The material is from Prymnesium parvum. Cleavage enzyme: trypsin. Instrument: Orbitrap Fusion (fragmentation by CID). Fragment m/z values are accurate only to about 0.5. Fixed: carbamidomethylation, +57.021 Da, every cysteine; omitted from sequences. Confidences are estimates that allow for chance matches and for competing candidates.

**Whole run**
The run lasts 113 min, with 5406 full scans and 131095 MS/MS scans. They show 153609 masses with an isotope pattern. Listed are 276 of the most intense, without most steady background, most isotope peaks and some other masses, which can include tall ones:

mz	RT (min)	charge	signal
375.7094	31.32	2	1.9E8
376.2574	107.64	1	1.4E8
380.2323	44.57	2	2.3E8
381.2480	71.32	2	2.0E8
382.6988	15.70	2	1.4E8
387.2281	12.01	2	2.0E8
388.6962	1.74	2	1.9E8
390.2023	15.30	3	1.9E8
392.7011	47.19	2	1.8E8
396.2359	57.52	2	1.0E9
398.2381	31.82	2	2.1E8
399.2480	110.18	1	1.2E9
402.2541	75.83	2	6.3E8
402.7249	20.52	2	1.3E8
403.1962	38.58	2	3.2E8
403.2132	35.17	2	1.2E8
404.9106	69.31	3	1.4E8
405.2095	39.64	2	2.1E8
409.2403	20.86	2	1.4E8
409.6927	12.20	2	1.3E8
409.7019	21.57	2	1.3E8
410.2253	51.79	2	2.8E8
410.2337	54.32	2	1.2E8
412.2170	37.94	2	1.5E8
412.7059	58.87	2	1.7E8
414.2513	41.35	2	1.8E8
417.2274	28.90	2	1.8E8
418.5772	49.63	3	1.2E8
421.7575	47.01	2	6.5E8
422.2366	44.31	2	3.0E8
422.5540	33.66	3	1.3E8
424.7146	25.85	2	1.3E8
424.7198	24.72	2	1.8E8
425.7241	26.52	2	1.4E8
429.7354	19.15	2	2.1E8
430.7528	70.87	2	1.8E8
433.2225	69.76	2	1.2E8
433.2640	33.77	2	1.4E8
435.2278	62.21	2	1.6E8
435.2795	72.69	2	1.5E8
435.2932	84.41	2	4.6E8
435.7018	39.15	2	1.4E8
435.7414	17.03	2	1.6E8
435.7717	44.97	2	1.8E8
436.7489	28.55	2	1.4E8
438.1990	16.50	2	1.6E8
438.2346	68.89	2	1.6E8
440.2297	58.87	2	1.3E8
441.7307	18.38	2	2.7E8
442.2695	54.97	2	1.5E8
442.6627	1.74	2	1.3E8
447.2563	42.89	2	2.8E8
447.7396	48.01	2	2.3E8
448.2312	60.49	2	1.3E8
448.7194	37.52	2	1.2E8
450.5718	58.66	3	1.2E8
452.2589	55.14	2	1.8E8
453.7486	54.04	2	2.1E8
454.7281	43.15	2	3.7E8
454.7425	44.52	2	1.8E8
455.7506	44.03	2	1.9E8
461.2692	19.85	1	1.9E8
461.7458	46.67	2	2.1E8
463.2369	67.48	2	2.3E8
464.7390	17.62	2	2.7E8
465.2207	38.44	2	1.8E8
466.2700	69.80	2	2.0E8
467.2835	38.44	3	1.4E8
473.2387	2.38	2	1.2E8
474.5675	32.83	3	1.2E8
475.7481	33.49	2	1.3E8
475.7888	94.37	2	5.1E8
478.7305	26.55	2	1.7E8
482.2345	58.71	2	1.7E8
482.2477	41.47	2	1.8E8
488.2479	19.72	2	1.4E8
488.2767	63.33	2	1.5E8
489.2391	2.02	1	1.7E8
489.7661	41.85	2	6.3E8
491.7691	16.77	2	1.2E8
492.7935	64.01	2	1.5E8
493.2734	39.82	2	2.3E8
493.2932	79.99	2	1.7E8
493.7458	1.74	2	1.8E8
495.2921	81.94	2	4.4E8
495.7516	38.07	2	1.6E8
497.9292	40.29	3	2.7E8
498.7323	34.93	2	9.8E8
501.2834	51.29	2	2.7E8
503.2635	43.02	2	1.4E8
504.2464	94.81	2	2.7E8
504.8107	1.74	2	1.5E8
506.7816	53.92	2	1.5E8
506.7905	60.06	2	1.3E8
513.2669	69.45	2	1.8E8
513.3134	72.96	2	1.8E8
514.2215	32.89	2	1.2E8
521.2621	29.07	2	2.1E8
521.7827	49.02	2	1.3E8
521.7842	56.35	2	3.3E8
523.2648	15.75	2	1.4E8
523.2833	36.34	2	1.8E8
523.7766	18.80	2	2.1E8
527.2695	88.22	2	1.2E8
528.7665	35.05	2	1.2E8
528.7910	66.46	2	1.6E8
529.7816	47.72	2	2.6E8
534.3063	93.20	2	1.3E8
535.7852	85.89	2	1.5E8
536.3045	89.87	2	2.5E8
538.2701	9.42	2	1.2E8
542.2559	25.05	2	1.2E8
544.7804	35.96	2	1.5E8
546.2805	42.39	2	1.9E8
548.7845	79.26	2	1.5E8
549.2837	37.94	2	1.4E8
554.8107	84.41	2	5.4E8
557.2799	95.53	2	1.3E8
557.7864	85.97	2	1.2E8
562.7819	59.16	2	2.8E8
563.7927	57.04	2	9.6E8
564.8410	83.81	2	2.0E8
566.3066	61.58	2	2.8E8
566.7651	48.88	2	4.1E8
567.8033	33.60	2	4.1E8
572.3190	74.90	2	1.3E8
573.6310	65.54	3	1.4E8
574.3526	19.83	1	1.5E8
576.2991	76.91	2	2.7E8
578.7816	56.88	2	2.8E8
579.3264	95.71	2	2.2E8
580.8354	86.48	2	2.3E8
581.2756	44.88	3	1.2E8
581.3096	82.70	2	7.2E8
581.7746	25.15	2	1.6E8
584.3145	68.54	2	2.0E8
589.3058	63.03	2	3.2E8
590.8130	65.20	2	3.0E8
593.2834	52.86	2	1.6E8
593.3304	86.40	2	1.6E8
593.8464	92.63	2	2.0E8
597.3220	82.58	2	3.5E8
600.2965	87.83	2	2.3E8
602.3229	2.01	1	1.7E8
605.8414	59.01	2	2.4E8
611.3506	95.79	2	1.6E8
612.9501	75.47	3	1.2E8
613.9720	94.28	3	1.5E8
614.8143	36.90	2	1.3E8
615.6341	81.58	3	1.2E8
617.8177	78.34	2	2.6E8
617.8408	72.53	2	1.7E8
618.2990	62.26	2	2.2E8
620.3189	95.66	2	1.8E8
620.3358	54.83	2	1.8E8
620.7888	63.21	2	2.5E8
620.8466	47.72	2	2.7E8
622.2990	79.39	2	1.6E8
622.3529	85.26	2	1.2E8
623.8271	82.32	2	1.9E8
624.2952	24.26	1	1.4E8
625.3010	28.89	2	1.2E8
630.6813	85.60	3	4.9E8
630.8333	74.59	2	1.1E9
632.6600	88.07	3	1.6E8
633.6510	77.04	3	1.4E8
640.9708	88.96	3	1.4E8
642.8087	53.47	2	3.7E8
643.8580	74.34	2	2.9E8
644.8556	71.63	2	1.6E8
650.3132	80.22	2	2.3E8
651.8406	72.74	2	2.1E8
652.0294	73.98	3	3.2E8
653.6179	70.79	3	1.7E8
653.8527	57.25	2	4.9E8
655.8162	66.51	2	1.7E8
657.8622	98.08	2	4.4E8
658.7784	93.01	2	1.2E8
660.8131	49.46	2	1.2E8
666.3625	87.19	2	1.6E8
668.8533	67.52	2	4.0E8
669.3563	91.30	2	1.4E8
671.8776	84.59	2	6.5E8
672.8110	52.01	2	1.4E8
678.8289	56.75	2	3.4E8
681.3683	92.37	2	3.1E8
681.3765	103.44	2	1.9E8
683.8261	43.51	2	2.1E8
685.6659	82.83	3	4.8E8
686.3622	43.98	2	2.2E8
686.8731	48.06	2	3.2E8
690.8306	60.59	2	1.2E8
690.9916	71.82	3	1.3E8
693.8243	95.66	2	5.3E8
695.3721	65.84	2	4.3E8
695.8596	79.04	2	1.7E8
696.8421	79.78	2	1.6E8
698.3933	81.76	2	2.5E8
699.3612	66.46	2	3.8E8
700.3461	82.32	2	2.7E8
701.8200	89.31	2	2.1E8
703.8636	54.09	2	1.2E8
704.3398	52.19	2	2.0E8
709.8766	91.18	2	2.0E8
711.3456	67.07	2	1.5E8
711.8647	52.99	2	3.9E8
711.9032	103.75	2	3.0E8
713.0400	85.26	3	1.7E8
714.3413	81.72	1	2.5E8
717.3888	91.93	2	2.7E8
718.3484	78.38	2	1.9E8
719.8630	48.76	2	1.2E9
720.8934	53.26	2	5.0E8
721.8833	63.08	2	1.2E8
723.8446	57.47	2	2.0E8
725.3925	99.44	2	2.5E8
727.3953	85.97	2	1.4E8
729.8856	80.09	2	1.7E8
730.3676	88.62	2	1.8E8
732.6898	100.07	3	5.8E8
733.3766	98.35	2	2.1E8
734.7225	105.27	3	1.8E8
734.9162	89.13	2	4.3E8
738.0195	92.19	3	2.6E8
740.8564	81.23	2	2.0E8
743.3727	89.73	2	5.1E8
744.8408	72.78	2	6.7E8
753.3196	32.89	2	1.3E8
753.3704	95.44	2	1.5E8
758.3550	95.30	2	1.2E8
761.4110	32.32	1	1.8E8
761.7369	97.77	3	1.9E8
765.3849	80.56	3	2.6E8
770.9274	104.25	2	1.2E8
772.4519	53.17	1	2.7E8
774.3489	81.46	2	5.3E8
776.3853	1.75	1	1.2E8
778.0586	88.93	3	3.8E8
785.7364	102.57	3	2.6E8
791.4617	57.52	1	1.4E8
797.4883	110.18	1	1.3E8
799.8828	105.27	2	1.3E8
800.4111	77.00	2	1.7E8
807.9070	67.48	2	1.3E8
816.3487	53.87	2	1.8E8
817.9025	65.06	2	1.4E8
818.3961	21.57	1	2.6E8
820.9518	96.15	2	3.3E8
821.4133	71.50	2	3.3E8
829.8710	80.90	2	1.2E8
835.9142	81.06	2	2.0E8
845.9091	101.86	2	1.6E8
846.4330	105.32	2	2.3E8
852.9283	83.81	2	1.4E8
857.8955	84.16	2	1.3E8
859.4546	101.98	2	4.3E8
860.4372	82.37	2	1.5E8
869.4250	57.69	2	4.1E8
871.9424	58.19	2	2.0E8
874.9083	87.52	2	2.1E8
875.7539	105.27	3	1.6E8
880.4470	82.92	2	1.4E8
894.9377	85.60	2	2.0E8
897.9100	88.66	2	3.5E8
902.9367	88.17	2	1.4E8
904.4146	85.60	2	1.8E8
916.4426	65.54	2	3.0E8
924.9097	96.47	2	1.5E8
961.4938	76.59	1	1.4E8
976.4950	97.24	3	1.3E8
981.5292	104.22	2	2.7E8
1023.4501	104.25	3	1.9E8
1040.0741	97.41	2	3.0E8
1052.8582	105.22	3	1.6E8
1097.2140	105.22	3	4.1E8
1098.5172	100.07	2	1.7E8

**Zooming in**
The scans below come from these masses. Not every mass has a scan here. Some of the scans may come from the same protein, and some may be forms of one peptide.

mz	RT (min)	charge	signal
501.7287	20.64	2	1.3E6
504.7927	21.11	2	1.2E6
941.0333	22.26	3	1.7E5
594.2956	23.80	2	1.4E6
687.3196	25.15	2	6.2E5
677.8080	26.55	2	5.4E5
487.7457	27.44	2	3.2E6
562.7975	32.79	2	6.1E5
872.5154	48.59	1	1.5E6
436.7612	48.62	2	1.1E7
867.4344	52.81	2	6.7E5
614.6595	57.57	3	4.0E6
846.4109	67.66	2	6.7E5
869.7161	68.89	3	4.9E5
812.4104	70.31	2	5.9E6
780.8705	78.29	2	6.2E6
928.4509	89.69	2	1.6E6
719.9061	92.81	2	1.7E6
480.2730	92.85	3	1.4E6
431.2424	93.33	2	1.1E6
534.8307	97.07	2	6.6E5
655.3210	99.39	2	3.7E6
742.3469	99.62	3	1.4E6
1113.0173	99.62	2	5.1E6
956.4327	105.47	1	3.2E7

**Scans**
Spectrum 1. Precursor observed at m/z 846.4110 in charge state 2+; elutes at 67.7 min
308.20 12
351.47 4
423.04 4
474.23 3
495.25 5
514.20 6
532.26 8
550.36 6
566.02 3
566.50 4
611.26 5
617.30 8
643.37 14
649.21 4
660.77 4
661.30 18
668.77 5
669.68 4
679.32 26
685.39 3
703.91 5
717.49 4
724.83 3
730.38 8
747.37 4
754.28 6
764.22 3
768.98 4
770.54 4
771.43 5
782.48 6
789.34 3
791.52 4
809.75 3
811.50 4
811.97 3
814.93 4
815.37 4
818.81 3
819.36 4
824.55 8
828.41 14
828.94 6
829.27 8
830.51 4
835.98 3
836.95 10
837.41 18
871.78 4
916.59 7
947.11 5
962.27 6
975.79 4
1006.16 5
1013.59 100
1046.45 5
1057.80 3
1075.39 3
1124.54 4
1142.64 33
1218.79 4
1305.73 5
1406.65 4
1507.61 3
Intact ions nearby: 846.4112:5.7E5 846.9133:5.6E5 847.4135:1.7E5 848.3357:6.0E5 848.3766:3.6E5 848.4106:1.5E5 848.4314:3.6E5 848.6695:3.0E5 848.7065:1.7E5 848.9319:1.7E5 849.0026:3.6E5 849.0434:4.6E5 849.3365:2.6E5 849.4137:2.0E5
First choice: AITTYEPGELEGQAGR [0.99]
Protein: Uncharacterized protein (AB1Y20_001276, A0AB34KB69)
Fragment assignments: 617.30 [y6], 730.38 [y7], 916.59 [y9], 1013.59 [y10], 1142.64 [y11], 1305.73 [y12], 1406.65 [y13], 703.91 [y13^2], 550.36 [b5], 679.32 [b6], 1124.54 [y11-18], 532.26 [b5-18], 661.30 [b6-18], 815.37 [b8-18], 837.41 [prec-18^2]

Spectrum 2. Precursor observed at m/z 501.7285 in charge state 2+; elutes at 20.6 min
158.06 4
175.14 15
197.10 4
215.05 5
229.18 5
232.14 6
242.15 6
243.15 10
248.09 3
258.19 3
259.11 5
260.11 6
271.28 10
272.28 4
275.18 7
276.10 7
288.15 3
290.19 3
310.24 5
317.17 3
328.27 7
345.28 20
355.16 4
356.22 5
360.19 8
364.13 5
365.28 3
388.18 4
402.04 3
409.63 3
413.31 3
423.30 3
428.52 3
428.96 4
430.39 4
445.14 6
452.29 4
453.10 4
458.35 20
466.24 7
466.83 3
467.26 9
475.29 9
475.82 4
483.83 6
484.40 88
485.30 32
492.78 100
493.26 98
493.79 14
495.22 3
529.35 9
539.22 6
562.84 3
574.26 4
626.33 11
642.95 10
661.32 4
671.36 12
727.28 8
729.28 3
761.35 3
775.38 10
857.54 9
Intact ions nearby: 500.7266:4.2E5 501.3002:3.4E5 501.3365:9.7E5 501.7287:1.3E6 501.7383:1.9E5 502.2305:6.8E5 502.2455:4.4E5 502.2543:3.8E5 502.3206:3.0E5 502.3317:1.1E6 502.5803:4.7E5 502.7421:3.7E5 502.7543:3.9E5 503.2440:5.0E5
First choice: QFTSSSSMK [0.80]
Protein: Keratin, type I cytoskeletal 14 (KRT14, P02533, Homo sapiens) (or a close relative), a common contaminant, if the peptide is right
Fragment assignments: 452.29 [y4], 539.22 [y5], 626.33 [y6], 727.28 [y7], 276.10 [b2], 260.11 [y2-18], 258.19 [b2-18], 259.11 [b2-17], 360.19 [b3-17], 248.09 [a2], 492.78 [prec-18^2]

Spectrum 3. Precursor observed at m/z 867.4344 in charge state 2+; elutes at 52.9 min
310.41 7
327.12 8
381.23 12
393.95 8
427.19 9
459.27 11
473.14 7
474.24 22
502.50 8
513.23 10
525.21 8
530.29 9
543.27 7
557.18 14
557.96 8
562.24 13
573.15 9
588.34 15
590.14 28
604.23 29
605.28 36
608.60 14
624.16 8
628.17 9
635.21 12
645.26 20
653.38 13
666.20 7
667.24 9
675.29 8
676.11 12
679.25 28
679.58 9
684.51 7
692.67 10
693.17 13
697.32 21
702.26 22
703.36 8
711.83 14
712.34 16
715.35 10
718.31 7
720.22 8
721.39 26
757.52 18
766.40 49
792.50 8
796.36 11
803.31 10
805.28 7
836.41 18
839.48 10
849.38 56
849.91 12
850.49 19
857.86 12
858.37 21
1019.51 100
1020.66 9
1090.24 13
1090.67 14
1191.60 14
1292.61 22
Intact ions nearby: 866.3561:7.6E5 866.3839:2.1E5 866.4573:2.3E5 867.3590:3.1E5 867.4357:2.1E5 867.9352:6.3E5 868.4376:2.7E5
First choice: TTPAATTAPSSSTWVQK [0.90]
Protein: ZNF598/HEL2 PAH domain-containing protein (AB1Y20_007763, A0AB34IV73)
Fragment assignments: 1019.51 [y9], 1090.67 [y10], 1191.60 [y11], 1292.61 [y12], 718.31 [y14^2], 766.40 [y15^2], 715.35 [b8], 525.21 [b6-18], 697.32 [b8-18], 858.37 [prec-18^2], 1020.66 [y9 isotope]

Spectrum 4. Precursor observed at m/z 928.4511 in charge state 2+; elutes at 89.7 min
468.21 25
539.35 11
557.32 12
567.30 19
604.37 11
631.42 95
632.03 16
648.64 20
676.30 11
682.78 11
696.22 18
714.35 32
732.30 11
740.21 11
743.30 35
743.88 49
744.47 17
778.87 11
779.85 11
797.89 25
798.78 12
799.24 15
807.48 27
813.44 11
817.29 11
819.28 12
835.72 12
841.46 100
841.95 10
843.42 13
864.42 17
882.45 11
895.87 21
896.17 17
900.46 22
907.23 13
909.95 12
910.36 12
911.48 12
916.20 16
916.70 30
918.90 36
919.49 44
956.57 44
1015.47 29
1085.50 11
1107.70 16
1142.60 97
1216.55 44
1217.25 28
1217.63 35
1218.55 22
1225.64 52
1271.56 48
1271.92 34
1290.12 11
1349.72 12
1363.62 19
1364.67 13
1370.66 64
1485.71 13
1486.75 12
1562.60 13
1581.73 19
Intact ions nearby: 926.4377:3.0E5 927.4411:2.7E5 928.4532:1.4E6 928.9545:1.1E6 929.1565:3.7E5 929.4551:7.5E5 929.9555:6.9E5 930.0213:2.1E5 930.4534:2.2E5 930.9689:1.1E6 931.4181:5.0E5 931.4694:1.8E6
First choice: ELGWVEGEDPLPSTAGAK [0.99]
Protein: PH domain-containing protein (AB1Y20_010556, A0AB34IPL7)
Fragment assignments: 631.42 [y7], 744.47 [y8], 841.46 [y9], 956.57 [y10], 1085.50 [y11], 1142.60 [y12], 1271.56 [y13], 1370.66 [y14], 778.87 [y15^2], 807.48 [y16^2], 714.35 [b6], 900.46 [b8], 1015.47 [b9], 1225.64 [b11], 1581.73 [b15], 468.21 [b4-18], 567.30 [b5-18], 882.45 [b8-18], 557.32 [a5], 919.49 [prec-18^2]

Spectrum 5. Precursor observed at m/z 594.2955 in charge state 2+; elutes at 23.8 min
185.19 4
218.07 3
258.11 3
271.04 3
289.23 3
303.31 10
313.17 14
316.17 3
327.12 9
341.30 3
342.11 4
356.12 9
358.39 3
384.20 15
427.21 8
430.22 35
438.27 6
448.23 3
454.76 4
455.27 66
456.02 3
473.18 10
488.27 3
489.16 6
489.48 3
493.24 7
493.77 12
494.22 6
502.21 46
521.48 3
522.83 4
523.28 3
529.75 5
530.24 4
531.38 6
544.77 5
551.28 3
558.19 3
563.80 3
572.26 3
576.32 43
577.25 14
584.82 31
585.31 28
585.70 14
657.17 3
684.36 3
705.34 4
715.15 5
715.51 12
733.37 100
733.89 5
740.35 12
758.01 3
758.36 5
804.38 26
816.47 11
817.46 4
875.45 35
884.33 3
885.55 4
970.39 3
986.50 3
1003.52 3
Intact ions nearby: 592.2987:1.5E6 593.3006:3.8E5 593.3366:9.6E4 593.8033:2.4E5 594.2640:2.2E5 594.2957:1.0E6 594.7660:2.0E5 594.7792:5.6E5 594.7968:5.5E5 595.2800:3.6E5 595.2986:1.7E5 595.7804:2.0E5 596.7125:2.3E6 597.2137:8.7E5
First choice: AIQAAPDTSDAK [0.99]
Protein: WD repeat-containing protein 63 (AB1Y20_003925, A0AB34J7N3)
Fragment assignments: 218.07 [y2], 733.37 [y7], 804.38 [y8], 875.45 [y9], 1003.52 [y10], 502.21 [y10^2], 185.19 [b2], 313.17 [b3], 384.20 [b4], 455.27 [b5], 970.39 [b10], 316.17 [y3-17], 986.50 [y10-17], 438.27 [b5-17], 356.12 [a4], 427.21 [a5], 740.35 [a8], 584.82 [prec-18^2]

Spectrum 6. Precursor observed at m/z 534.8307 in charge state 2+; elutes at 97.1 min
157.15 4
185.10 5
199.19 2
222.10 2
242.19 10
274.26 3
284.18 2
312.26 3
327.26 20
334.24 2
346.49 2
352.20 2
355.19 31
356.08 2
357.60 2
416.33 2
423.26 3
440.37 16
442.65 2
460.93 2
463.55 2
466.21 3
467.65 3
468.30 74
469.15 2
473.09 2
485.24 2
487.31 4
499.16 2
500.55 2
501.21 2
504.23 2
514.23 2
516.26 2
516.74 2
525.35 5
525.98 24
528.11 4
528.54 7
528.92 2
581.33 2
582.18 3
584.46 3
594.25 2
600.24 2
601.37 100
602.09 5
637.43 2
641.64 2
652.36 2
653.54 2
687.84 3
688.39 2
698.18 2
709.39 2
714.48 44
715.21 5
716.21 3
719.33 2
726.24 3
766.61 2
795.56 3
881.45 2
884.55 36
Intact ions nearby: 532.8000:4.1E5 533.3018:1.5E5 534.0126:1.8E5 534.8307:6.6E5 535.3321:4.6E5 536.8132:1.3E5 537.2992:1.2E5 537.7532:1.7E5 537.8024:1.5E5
First choice: ALGLLPVMVR [0.99]
Protein: DNA-directed RNA polymerase subunit beta (AB1Y20_014087, A0AB34IFF0)
Fragment assignments: 274.26 [y2], 504.23 [y4], 601.37 [y5], 714.48 [y6], 884.55 [y8], 185.10 [b2], 242.19 [b3], 355.19 [b4], 468.30 [b5], 795.56 [b8], 487.31 [y4-17], 327.26 [a4], 440.37 [a5], 525.98 [prec-18^2], 356.08 [b4 isotope], 469.15 [b5 isotope]

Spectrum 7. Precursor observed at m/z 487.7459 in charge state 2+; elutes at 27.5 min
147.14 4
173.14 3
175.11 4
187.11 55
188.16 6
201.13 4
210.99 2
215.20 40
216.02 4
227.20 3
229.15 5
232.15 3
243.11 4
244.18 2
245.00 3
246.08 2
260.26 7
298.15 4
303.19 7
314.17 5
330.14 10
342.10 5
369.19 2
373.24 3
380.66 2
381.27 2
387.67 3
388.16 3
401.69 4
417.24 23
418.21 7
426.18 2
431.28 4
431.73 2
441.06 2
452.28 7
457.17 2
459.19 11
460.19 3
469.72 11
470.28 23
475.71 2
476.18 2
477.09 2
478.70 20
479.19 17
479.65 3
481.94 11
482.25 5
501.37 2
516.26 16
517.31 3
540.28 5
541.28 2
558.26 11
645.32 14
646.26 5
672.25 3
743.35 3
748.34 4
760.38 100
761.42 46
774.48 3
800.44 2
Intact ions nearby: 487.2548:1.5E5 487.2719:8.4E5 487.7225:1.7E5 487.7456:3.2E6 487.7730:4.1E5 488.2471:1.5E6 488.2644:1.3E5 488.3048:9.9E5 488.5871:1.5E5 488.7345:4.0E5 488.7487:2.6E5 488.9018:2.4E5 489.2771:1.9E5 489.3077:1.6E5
First choice: TLDEVNAGR [0.99]
Protein: Homoserine dehydrogenase (AB1Y20_001378, A0AB34KCE0)
Fragment assignments: 175.11 [y1], 232.15 [y2], 303.19 [y3], 417.24 [y4], 516.26 [y5], 645.32 [y6], 760.38 [y7], 215.20 [b2], 330.14 [b3], 459.19 [b4], 558.26 [b5], 672.25 [b6], 800.44 [b8], 540.28 [b5-18], 187.11 [a2], 478.70 [prec-18^2], 418.21 [y4 isotope], 460.19 [b4 isotope], 517.31 [y5 isotope], 541.28 [b5-18 isotope], 646.26 [y6 isotope], 761.42 [y7 isotope]

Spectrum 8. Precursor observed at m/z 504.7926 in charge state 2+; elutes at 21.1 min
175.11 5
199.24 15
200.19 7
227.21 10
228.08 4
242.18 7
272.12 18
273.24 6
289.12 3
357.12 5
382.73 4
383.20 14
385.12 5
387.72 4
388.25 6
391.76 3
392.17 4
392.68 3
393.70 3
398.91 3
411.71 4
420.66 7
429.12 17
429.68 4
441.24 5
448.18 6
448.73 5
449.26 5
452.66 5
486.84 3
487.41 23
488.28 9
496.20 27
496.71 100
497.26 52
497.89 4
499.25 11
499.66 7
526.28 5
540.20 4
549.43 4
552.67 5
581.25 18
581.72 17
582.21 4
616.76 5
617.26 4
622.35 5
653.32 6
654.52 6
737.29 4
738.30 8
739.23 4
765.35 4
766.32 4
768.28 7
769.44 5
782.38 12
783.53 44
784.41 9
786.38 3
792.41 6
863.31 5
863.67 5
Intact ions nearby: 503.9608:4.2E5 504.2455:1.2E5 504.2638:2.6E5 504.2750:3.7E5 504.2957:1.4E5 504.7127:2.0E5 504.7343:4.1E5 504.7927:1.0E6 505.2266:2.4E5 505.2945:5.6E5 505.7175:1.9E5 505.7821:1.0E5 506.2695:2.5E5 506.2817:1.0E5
First choice: GDPLLQLPR [0.80]
Protein: Rubisco LSMT substrate-binding domain-containing protein (AB1Y20_013786, A0AB34IHV7), if the peptide is right
Fragment assignments: 175.11 [y1], 272.12 [y2], 385.12 [y3], 383.20 [b4], 737.29 [b7], 242.18 [a3], 496.71 [prec-17^2]

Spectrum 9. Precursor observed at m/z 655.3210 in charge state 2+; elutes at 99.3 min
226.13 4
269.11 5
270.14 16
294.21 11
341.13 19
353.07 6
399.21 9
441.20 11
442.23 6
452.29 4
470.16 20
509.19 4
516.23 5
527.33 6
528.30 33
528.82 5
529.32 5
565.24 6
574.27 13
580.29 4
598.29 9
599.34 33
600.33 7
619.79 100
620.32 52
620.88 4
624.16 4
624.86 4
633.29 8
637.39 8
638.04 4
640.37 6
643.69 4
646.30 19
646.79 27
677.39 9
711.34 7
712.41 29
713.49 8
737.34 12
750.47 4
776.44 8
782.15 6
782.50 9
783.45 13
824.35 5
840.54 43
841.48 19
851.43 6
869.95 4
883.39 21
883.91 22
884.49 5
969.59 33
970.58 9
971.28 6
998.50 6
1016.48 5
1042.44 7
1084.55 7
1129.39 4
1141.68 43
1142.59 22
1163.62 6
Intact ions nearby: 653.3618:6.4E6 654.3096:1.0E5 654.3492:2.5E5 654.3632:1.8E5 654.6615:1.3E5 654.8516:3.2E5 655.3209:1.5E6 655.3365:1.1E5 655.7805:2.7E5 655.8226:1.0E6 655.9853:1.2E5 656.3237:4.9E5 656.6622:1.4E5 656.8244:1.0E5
First choice: APGDEGALASFFK [0.99]
Protein: PH domain-containing protein (AB1Y20_010556, A0AB34IPL7)
Fragment assignments: 294.21 [y2], 441.20 [y3], 528.30 [y4], 599.34 [y5], 712.41 [y6], 783.45 [y7], 840.54 [y8], 969.59 [y9], 1084.55 [y10], 1141.68 [y11], 619.79 [y12^2], 226.13 [b3], 341.13 [b4], 470.16 [b5], 527.33 [b6], 598.29 [b7], 711.34 [b8], 782.50 [b9], 1016.48 [b11], 1163.62 [b12], 452.29 [b5-18], 509.19 [b6-18], 580.29 [b7-18], 851.43 [b10-18], 998.50 [b11-18], 646.30 [prec-18^2], 600.33 [y5 isotope], 713.49 [y6 isotope], 841.48 [y8 isotope], 970.58 [y9 isotope], 1142.59 [y11 isotope]

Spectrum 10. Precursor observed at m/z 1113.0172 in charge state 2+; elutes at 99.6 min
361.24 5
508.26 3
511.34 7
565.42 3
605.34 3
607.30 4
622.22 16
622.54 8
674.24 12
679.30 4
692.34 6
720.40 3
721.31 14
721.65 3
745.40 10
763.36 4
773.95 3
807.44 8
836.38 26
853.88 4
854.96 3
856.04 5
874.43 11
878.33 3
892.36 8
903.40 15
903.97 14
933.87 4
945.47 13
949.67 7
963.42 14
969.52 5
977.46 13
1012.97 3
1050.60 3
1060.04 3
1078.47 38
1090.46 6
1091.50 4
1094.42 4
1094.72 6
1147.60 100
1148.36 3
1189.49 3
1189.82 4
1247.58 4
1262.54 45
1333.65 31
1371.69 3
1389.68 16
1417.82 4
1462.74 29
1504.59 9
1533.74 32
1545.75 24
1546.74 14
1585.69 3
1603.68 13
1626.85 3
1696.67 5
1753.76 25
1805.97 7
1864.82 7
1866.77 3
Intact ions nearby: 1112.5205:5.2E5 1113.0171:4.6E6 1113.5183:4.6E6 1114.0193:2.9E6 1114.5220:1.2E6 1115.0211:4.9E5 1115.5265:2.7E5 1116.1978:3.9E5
First choice: EASALGYAEADPTLDVGGFDAR [0.99]
Protein: Homoserine dehydrogenase (AB1Y20_001378, A0AB34KCE0)
Fragment assignments: 361.24 [y3], 508.26 [y4], 622.22 [y6], 721.31 [y7], 836.38 [y8], 1050.60 [y10], 1147.60 [y11], 1262.54 [y12], 1333.65 [y13], 1462.74 [y14], 1533.74 [y15], 1696.67 [y16], 1753.76 [y17], 1866.77 [y18], 933.87 [y18^2], 969.52 [y19^2], 1012.97 [y20^2], 692.34 [b7], 763.36 [b8], 892.36 [b9], 963.42 [b10], 1078.47 [b11], 1389.68 [b14], 1504.59 [b15], 1603.68 [b16], 1864.82 [b19], 605.34 [y6-17], 511.34 [b6-18], 674.24 [b7-18], 745.40 [b8-18], 874.43 [b9-18], 945.47 [b10-18], 1371.69 [b14-18], 1585.69 [b16-18]

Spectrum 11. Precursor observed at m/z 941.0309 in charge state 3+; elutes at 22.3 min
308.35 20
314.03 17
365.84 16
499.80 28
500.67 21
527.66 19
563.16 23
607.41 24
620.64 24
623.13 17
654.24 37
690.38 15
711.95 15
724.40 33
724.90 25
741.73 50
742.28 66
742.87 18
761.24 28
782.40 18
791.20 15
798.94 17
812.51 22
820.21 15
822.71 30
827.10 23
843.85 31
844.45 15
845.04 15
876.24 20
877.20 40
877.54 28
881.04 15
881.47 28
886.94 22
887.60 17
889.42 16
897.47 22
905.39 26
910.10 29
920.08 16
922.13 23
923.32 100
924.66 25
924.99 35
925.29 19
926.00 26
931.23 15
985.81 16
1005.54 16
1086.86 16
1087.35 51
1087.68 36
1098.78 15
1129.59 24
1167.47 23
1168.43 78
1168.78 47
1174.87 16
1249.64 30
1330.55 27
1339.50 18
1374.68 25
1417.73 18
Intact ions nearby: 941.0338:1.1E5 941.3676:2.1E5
First choice: MVDSSEDSDDSSSDSTSDDDQERRR [0.40]
Protein: Endonuclease/exonuclease/phosphatase domain-containing protein (AB1Y20_018819, A0AB34JT80), if the peptide is right
Fragment assignments: 985.81 [y17^2], 1087.35 [y19^2], 897.47 [y24^3], 1168.43 [b11], 924.66 [b18^2]

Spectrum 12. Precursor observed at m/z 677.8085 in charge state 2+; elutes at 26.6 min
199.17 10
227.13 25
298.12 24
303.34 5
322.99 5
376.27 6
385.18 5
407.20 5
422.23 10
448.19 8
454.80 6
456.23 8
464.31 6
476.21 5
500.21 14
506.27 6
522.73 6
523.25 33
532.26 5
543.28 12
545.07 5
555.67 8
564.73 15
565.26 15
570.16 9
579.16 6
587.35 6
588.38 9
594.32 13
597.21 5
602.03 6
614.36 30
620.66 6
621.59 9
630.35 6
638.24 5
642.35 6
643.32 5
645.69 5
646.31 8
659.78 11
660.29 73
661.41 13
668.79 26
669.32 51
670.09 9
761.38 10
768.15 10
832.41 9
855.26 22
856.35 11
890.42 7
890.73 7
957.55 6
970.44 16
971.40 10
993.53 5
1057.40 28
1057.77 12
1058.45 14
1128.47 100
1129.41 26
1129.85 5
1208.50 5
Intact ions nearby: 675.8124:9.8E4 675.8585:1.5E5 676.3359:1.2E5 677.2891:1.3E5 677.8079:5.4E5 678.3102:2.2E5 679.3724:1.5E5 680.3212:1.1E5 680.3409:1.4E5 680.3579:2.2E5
First choice: LLASDSSSATCDK [0.99]
Protein: DNA-directed RNA polymerase subunit beta (AB1Y20_014087, A0AB34IFF0)
Fragment assignments: 422.23 [y3], 523.25 [y4], 594.32 [y5], 768.15 [y7], 855.26 [y8], 970.44 [y9], 1057.40 [y10], 1128.47 [y11], 564.73 [y11^2], 621.59 [y12^2], 227.13 [b2], 298.12 [b3], 385.18 [b4], 500.21 [b5], 587.35 [b6], 761.38 [b8], 832.41 [b9], 1208.50 [b12], 506.27 [y4-17], 199.17 [a2], 646.31 [a7], 668.79 [prec-18^2], 856.35 [y8 isotope], 971.40 [y9 isotope], 1129.41 [y11 isotope]

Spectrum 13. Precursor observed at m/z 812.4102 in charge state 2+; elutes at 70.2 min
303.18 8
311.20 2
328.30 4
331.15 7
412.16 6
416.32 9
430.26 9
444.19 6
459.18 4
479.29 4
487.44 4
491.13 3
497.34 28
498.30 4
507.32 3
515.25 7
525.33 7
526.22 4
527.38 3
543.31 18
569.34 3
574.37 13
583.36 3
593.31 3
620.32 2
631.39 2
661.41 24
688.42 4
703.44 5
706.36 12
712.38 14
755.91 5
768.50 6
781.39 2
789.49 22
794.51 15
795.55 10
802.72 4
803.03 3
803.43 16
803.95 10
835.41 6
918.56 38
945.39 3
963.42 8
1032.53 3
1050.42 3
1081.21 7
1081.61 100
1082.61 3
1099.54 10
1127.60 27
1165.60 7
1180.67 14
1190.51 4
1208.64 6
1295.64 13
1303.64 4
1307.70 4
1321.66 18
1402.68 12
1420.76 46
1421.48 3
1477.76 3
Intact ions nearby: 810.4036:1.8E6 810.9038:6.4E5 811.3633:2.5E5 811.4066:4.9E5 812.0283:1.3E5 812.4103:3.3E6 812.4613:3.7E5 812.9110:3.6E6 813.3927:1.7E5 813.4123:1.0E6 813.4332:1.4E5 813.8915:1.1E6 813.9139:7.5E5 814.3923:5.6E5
First choice: ISQDVYEQSSALVGK [0.99]
Protein: Choline transporter-like protein (AB1Y20_011974, A0AB34ING2)
Fragment assignments: 303.18 [y3], 416.32 [y4], 487.44 [y5], 574.37 [y6], 661.41 [y7], 789.49 [y8], 918.56 [y9], 1081.61 [y10], 1180.67 [y11], 1295.64 [y12], 712.38 [y13^2], 755.91 [y14^2], 444.19 [b4], 543.31 [b5], 706.36 [b6], 835.41 [b7], 963.42 [b8], 1050.42 [b9], 1208.64 [b11], 1321.66 [b12], 1420.76 [b13], 1477.76 [b14], 311.20 [b3-18], 525.33 [b5-18], 688.42 [b6-18], 945.39 [b8-18], 1032.53 [b9-18], 1190.51 [b11-18], 1303.64 [b12-18], 1402.68 [b13-18], 515.25 [a5], 803.43 [prec-18^2], 1082.61 [y10 isotope]

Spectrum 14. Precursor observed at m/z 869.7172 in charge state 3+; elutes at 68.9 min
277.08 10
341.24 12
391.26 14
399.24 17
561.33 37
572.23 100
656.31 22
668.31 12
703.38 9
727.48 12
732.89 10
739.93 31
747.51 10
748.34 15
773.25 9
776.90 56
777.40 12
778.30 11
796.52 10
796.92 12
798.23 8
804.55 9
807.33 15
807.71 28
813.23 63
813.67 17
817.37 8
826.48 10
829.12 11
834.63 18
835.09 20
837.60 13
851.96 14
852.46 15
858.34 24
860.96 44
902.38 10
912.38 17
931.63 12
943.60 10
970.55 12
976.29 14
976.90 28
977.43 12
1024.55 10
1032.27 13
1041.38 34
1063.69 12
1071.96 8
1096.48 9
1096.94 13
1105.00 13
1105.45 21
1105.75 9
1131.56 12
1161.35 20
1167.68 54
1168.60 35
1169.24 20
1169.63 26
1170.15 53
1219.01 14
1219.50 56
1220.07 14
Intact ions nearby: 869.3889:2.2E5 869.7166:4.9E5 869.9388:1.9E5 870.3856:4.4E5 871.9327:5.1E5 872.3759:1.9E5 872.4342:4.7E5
First choice: AVVEQEEDDDVHDGPPQWPDTTK [0.90]
Protein: Sodium/calcium exchanger membrane region domain-containing protein (AB1Y20_017626, A0AB34JLT0)
Fragment assignments: 561.33 [y5], 747.51 [y6], 796.92 [y14^2], 912.38 [y16^2], 976.90 [y17^2], 1041.38 [y18^2], 1105.45 [y19^2], 1219.50 [y21^2], 813.23 [y21^3], 399.24 [b4], 656.31 [b6], 1063.69 [b19-18^2]

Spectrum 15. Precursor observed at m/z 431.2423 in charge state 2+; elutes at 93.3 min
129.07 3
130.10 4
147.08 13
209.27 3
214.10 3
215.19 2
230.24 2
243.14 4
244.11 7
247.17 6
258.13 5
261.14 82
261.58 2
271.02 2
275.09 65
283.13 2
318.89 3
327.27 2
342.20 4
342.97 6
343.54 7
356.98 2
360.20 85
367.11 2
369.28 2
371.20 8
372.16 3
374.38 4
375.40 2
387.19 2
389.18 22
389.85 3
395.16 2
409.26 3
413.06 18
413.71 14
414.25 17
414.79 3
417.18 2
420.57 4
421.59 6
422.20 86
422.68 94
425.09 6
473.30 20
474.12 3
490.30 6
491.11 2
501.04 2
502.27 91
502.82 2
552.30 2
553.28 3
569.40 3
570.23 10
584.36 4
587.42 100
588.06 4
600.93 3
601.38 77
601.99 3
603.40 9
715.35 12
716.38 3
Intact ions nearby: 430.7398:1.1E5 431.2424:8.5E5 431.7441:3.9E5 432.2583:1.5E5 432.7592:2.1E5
First choice: unassigned

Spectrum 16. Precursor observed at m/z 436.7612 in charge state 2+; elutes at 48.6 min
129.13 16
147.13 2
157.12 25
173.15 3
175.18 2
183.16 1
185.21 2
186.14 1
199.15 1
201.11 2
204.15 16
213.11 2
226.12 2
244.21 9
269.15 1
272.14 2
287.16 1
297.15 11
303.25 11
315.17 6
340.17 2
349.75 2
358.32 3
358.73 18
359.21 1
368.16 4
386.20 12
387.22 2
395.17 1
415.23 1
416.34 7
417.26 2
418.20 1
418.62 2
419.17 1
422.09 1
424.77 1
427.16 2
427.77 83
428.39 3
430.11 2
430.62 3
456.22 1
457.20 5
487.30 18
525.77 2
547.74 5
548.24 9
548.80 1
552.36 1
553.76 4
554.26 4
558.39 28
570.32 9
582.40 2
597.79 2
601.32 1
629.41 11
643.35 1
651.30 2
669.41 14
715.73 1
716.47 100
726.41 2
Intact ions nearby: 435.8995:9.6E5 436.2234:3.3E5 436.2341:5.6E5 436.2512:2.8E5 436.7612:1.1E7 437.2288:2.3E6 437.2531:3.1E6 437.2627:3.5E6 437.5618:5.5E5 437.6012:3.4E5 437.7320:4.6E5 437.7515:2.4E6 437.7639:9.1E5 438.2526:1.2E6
First choice: GVSAAALVGK [0.99]
Protein: Large ribosomal subunit protein uL18c (AB1Y20_009678, A0AB34K4W4)
Fragment assignments: 204.15 [y2], 303.25 [y3], 416.34 [y4], 487.30 [y5], 558.39 [y6], 629.41 [y7], 716.47 [y8], 358.73 [y8^2], 157.12 [b2], 315.17 [b4], 386.20 [b5], 457.20 [b6], 570.32 [b7], 669.41 [b8], 726.41 [b9], 349.75 [y8-18^2], 297.15 [b4-18], 368.16 [b5-18], 358.32 [a5], 129.13 [a2 or y1-18], 244.21 [b3 or y5^2], 427.77 [prec-18^2], 387.22 [b5 isotope], 417.26 [y4 isotope]

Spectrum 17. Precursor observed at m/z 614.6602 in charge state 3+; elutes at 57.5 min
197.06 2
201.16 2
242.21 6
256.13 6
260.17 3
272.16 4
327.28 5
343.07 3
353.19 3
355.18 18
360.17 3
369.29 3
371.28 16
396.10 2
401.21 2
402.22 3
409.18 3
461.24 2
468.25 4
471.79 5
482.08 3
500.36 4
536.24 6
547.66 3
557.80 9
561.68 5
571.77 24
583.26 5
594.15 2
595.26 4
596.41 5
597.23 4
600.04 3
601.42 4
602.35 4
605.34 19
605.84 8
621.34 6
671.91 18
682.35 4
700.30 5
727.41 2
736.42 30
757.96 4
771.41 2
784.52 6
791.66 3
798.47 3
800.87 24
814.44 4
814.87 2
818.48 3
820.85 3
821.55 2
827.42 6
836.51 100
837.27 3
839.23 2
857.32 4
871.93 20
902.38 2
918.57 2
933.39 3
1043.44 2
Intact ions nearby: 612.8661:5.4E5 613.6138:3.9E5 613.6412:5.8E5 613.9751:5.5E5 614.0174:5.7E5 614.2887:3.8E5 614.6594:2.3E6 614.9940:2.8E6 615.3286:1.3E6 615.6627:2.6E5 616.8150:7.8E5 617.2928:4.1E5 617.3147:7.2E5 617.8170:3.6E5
First choice: VAAEETVAEQPRPVAFK [0.99]
Protein: PH domain-containing protein (AB1Y20_010556, A0AB34IPL7)
Fragment assignments: 814.44 [y7], 571.77 [y10^2], 671.91 [y12^2], 736.42 [y13^2], 800.87 [y14^2], 836.51 [y15^2], 871.93 [y16^2], 242.21 [b3], 371.28 [b4], 500.36 [b5], 601.42 [b6], 771.41 [b8]

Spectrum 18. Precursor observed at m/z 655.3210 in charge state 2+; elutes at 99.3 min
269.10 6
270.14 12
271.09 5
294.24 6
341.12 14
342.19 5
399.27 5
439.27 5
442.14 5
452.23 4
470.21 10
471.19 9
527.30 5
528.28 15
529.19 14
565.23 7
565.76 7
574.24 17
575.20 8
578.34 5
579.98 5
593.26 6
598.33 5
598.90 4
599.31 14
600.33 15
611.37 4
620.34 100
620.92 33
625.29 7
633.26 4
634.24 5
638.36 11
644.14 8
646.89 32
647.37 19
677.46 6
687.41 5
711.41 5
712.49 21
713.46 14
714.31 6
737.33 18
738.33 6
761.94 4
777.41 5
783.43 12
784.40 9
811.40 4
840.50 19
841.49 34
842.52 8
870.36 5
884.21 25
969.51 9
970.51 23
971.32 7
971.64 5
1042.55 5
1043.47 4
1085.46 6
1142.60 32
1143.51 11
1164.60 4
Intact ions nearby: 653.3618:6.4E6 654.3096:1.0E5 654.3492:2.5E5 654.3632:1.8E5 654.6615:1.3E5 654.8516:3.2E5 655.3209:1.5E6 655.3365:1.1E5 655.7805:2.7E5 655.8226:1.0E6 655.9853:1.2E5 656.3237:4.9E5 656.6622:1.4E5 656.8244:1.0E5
The same precursor as scan 9 and at about the same time. The peaks in common include scan 9's b8, y2, y4, y5, y6, y7, y8 and y9.
First choice: APGDEGALASFFK [0.99]
Protein: PH domain-containing protein (AB1Y20_010556, A0AB34IPL7)
Fragment assignments: 294.24 [y2], 528.28 [y4], 599.31 [y5], 712.49 [y6], 783.43 [y7], 840.50 [y8], 969.51 [y9], 341.12 [b4], 470.21 [b5], 527.30 [b6], 598.33 [b7], 711.41 [b8], 452.23 [b5-18], 442.14 [a5]

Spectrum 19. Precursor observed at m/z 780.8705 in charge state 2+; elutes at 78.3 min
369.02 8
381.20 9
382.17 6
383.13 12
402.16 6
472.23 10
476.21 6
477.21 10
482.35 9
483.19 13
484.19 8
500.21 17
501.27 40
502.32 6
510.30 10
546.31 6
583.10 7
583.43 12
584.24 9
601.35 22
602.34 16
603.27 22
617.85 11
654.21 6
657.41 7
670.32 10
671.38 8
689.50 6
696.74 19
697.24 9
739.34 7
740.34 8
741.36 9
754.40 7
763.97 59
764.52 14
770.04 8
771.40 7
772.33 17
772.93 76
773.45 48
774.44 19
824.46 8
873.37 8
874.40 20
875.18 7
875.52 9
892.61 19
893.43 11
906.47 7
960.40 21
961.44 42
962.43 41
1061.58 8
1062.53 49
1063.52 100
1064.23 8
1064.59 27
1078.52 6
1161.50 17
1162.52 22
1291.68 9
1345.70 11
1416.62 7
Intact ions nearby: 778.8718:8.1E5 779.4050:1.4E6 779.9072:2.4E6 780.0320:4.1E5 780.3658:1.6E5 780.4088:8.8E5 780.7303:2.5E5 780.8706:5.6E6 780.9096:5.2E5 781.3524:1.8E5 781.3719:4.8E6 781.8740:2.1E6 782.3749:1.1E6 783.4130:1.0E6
First choice: GITEVTSTDFEYAK [0.90]
Protein: Homoserine dehydrogenase (AB1Y20_001378, A0AB34KCE0)
Fragment assignments: 381.20 [y3], 510.30 [y4], 657.41 [y5], 772.33 [y6], 873.37 [y7], 960.40 [y8], 1061.58 [y9], 500.21 [b5], 601.35 [b6], 754.40 [y6-18], 383.13 [b4-18], 482.35 [b5-18], 583.43 [b6-18], 670.32 [b7-18], 771.40 [b8-18], 1162.52 [b11-18], 472.23 [a5]

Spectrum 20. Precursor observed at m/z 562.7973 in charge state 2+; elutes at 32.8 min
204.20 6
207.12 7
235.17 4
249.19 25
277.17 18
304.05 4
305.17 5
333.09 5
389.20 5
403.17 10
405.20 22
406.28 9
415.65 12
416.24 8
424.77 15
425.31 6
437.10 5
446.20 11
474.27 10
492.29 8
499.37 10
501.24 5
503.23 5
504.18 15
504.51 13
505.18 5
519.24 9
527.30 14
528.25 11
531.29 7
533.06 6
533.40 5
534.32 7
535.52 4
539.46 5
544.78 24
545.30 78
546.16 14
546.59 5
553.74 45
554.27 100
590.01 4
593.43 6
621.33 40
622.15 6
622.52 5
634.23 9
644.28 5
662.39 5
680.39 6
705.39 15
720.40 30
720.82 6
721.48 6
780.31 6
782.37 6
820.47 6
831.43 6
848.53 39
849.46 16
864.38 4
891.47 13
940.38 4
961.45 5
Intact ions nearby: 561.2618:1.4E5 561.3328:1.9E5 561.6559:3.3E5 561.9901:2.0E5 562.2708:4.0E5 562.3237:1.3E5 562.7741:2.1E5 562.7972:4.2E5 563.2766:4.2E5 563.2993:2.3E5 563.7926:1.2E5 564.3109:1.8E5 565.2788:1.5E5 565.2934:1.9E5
First choice: YLQVSQTTGK [0.99]
Protein: Kringle domain-containing protein (AB1Y20_002397, A0AB34JAS6)
Fragment assignments: 204.20 [y2], 305.17 [y3], 406.28 [y4], 534.32 [y5], 621.33 [y6], 720.40 [y7], 848.53 [y8], 424.77 [y8^2], 277.17 [b2], 405.20 [b3], 504.18 [b4], 820.47 [b7], 389.20 [y4-17], 831.43 [y8-17], 249.19 [a2], 554.27 [prec-18^2], 622.15 [y6 isotope], 849.46 [y8 isotope]

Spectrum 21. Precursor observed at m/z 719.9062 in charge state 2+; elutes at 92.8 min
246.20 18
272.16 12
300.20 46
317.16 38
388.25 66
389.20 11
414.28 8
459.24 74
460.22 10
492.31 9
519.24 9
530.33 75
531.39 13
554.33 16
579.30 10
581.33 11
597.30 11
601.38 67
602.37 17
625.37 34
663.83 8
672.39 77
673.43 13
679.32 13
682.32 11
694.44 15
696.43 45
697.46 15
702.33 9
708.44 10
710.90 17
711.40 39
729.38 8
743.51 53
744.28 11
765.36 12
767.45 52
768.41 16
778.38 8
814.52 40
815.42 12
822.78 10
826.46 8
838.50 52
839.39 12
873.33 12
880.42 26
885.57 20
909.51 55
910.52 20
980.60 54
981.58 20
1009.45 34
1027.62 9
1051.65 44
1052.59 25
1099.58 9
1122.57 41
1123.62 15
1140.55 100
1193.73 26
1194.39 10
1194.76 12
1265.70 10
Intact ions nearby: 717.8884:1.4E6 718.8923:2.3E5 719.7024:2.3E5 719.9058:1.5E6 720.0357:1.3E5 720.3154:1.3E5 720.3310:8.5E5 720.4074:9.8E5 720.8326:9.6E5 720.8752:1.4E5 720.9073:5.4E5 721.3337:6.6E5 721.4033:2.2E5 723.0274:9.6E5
First choice: VAAVAAAAAAAAAAAAAR [0.99]
Protein: PH domain-containing protein (AB1Y20_010556, A0AB34IPL7)
Fragment assignments: 246.20 [y2], 317.16 [y3], 388.25 [y4], 459.24 [y5], 530.33 [y6], 601.38 [y7], 672.39 [y8], 743.51 [y9], 814.52 [y10], 885.57 [y11], 1027.62 [y13], 554.33 [b7], 625.37 [b8], 696.43 [b9], 767.45 [b10], 838.50 [b11], 909.51 [b12], 980.60 [b13], 1051.65 [b14], 1122.57 [b15], 1193.73 [b16], 300.20 [y3-17], 597.30 [a8], 711.40 [prec-18^2], 389.20 [y4 isotope], 460.22 [y5 isotope], 531.39 [y6 isotope], 602.37 [y7 isotope], 673.43 [y8 isotope], 697.46 [b9 isotope], 768.41 [b10 isotope], 815.42 [y10 isotope], 839.39 [b11 isotope], 910.52 [b12 isotope], 981.58 [b13 isotope], 1052.59 [b14 isotope], 1123.62 [b15 isotope]

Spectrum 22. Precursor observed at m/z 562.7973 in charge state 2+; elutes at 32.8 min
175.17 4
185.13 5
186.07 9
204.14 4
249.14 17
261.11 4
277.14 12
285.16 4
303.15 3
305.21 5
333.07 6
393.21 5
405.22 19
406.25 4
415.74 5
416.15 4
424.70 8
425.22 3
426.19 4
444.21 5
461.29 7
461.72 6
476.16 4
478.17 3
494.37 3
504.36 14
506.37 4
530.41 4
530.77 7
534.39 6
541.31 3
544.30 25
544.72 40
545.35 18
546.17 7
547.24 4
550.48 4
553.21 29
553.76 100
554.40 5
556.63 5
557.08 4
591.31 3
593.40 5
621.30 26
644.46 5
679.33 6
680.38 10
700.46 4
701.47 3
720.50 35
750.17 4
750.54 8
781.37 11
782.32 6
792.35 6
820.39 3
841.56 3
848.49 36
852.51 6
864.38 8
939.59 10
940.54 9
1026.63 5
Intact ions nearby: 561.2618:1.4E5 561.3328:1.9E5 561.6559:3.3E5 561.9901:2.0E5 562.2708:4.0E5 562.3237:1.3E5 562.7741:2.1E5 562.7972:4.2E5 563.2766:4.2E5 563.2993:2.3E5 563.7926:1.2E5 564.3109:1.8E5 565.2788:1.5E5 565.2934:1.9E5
The same precursor as scan 20 and at about the same time. Shared peaks include scan 20's y2, y3, y4, y5, y6, y7, y8 and y8^2.
First choice: YLQVSQTTGK [0.99]
Protein: Kringle domain-containing protein (AB1Y20_002397, A0AB34JAS6)
Fragment assignments: 204.14 [y2], 305.21 [y3], 406.25 [y4], 534.39 [y5], 621.30 [y6], 720.50 [y7], 848.49 [y8], 424.70 [y8^2], 277.14 [b2], 405.22 [b3], 504.36 [b4], 591.31 [b5], 820.39 [b7], 186.07 [y2-18], 249.14 [a2], 553.76 [prec-18^2]

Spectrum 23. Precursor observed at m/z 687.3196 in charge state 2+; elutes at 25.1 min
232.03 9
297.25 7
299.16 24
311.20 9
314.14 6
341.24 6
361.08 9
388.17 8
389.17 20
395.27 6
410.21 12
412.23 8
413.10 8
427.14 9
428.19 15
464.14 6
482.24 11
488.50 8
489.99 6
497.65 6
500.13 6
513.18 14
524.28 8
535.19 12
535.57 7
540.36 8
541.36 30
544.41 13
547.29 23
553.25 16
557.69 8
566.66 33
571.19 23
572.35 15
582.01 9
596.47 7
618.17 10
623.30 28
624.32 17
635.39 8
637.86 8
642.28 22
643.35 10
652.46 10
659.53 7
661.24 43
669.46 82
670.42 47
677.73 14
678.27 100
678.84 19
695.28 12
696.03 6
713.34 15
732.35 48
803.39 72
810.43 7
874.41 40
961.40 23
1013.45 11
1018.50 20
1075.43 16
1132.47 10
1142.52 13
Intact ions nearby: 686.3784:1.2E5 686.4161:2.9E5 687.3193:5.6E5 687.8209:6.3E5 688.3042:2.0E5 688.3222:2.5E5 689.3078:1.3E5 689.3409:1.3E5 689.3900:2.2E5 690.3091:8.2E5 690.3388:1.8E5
First choice: GALGGGSAAANGEEGR [0.99]
Protein: Spp2/MOS2 G-patch domain-containing protein (AB1Y20_012403, A0AB34IK88)
Fragment assignments: 232.03 [y2], 361.08 [y3], 547.29 [y5], 661.24 [y6], 732.35 [y7], 803.39 [y8], 874.41 [y9], 961.40 [y10], 1018.50 [y11], 1075.43 [y12], 1132.47 [y13], 566.66 [y13^2], 623.30 [y14^2], 299.16 [b4], 413.10 [b6], 500.13 [b7], 571.19 [b8], 642.28 [b9], 713.34 [b10], 1013.45 [b13], 1142.52 [b14], 395.27 [b6-18], 482.24 [b7-18], 553.25 [b8-18], 695.28 [b10-18], 810.43 [b11-17], 678.27 [prec-18^2], 643.35 [b9 isotope]

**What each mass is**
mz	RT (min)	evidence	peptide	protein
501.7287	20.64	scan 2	QFTSSSSMK (uncertain)	KRT14 of Homo sapiens (or a close relative), a contaminant, if the peptide is right
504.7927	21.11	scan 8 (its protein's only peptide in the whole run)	GDPLLQLPR (uncertain)	Rubisco LSMT substrate-binding domain-containing protein (A0AB34IHV7), if the peptide is right (rests on one peptide)
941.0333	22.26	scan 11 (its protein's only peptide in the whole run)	MVDSSEDSDDSSSDSTSDDDQERRR (only a guess)	Endonuclease/exonuclease/phosphatase domain-containing protein (A0AB34JT80), if the peptide is right (rests on one peptide)
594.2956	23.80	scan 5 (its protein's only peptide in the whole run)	AIQAAPDTSDAK	WD repeat-containing protein 63 (A0AB34J7N3) (rests on one peptide)
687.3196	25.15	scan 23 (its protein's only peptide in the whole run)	GALGGGSAAANGEEGR	Spp2/MOS2 G-patch domain-containing protein (A0AB34IK88) (rests on one peptide)
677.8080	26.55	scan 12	LLASDSSSATCDK	DNA-directed RNA polymerase subunit beta (A0AB34IFF0)
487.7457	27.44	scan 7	TLDEVNAGR	Homoserine dehydrogenase (A0AB34KCE0)
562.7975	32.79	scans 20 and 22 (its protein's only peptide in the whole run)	YLQVSQTTGK	Kringle domain-containing protein (A0AB34JAS6) (rests on one peptide)
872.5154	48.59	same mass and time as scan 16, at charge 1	GVSAAALVGK	Large ribosomal subunit protein uL18c (A0AB34K4W4)
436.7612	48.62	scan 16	GVSAAALVGK	Large ribosomal subunit protein uL18c (A0AB34K4W4)
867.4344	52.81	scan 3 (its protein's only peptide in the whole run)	TTPAATTAPSSSTWVQK	ZNF598/HEL2 PAH domain-containing protein (A0AB34IV73) (rests on one peptide)
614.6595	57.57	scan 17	VAAEETVAEQPRPVAFK	PH domain-containing protein (A0AB34IPL7)
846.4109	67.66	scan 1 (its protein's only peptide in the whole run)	AITTYEPGELEGQAGR	Uncharacterized protein (A0AB34KB69) (rests on one peptide)
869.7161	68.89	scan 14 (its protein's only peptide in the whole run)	AVVEQEEDDDVHDGPPQWPDTTK	Sodium/calcium exchanger membrane region domain-containing protein (A0AB34JLT0) (rests on one peptide)
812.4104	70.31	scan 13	ISQDVYEQSSALVGK	Choline transporter-like protein (A0AB34ING2)
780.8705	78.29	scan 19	GITEVTSTDFEYAK	Homoserine dehydrogenase (A0AB34KCE0)
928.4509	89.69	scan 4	ELGWVEGEDPLPSTAGAK	PH domain-containing protein (A0AB34IPL7)
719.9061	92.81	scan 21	VAAVAAAAAAAAAAAAAR	PH domain-containing protein (A0AB34IPL7)
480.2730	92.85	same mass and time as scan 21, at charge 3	VAAVAAAAAAAAAAAAAR	PH domain-containing protein (A0AB34IPL7)
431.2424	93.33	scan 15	not assigned	-
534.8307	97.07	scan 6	ALGLLPVMVR	DNA-directed RNA polymerase subunit beta (A0AB34IFF0)
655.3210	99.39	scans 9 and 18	APGDEGALASFFK	PH domain-containing protein (A0AB34IPL7)
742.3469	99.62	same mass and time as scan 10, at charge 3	EASALGYAEADPTLDVGGFDAR	Homoserine dehydrogenase (A0AB34KCE0)
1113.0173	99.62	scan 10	EASALGYAEADPTLDVGGFDAR	Homoserine dehydrogenase (A0AB34KCE0)
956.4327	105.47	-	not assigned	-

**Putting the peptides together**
- Scans 4, 9, 17, 18 and 21: 4 peptides of PH domain-containing protein (AB1Y20_010556, A0AB34IPL7). These scans cover residues 45-62, 374-386, 451-468 and 500-516 of its 695 residues.
- Scans 6 and 12: 2 peptides of DNA-directed RNA polymerase subunit beta (AB1Y20_014087, A0AB34IFF0). These scans cover residues 106-115 and 855-867 of its 1139 residues.
- Scans 7, 10 and 19: 3 peptides of Homoserine dehydrogenase (AB1Y20_001378, A0AB34KCE0). These scans cover residues 158-166, 228-249 and 273-286 of its 469 residues.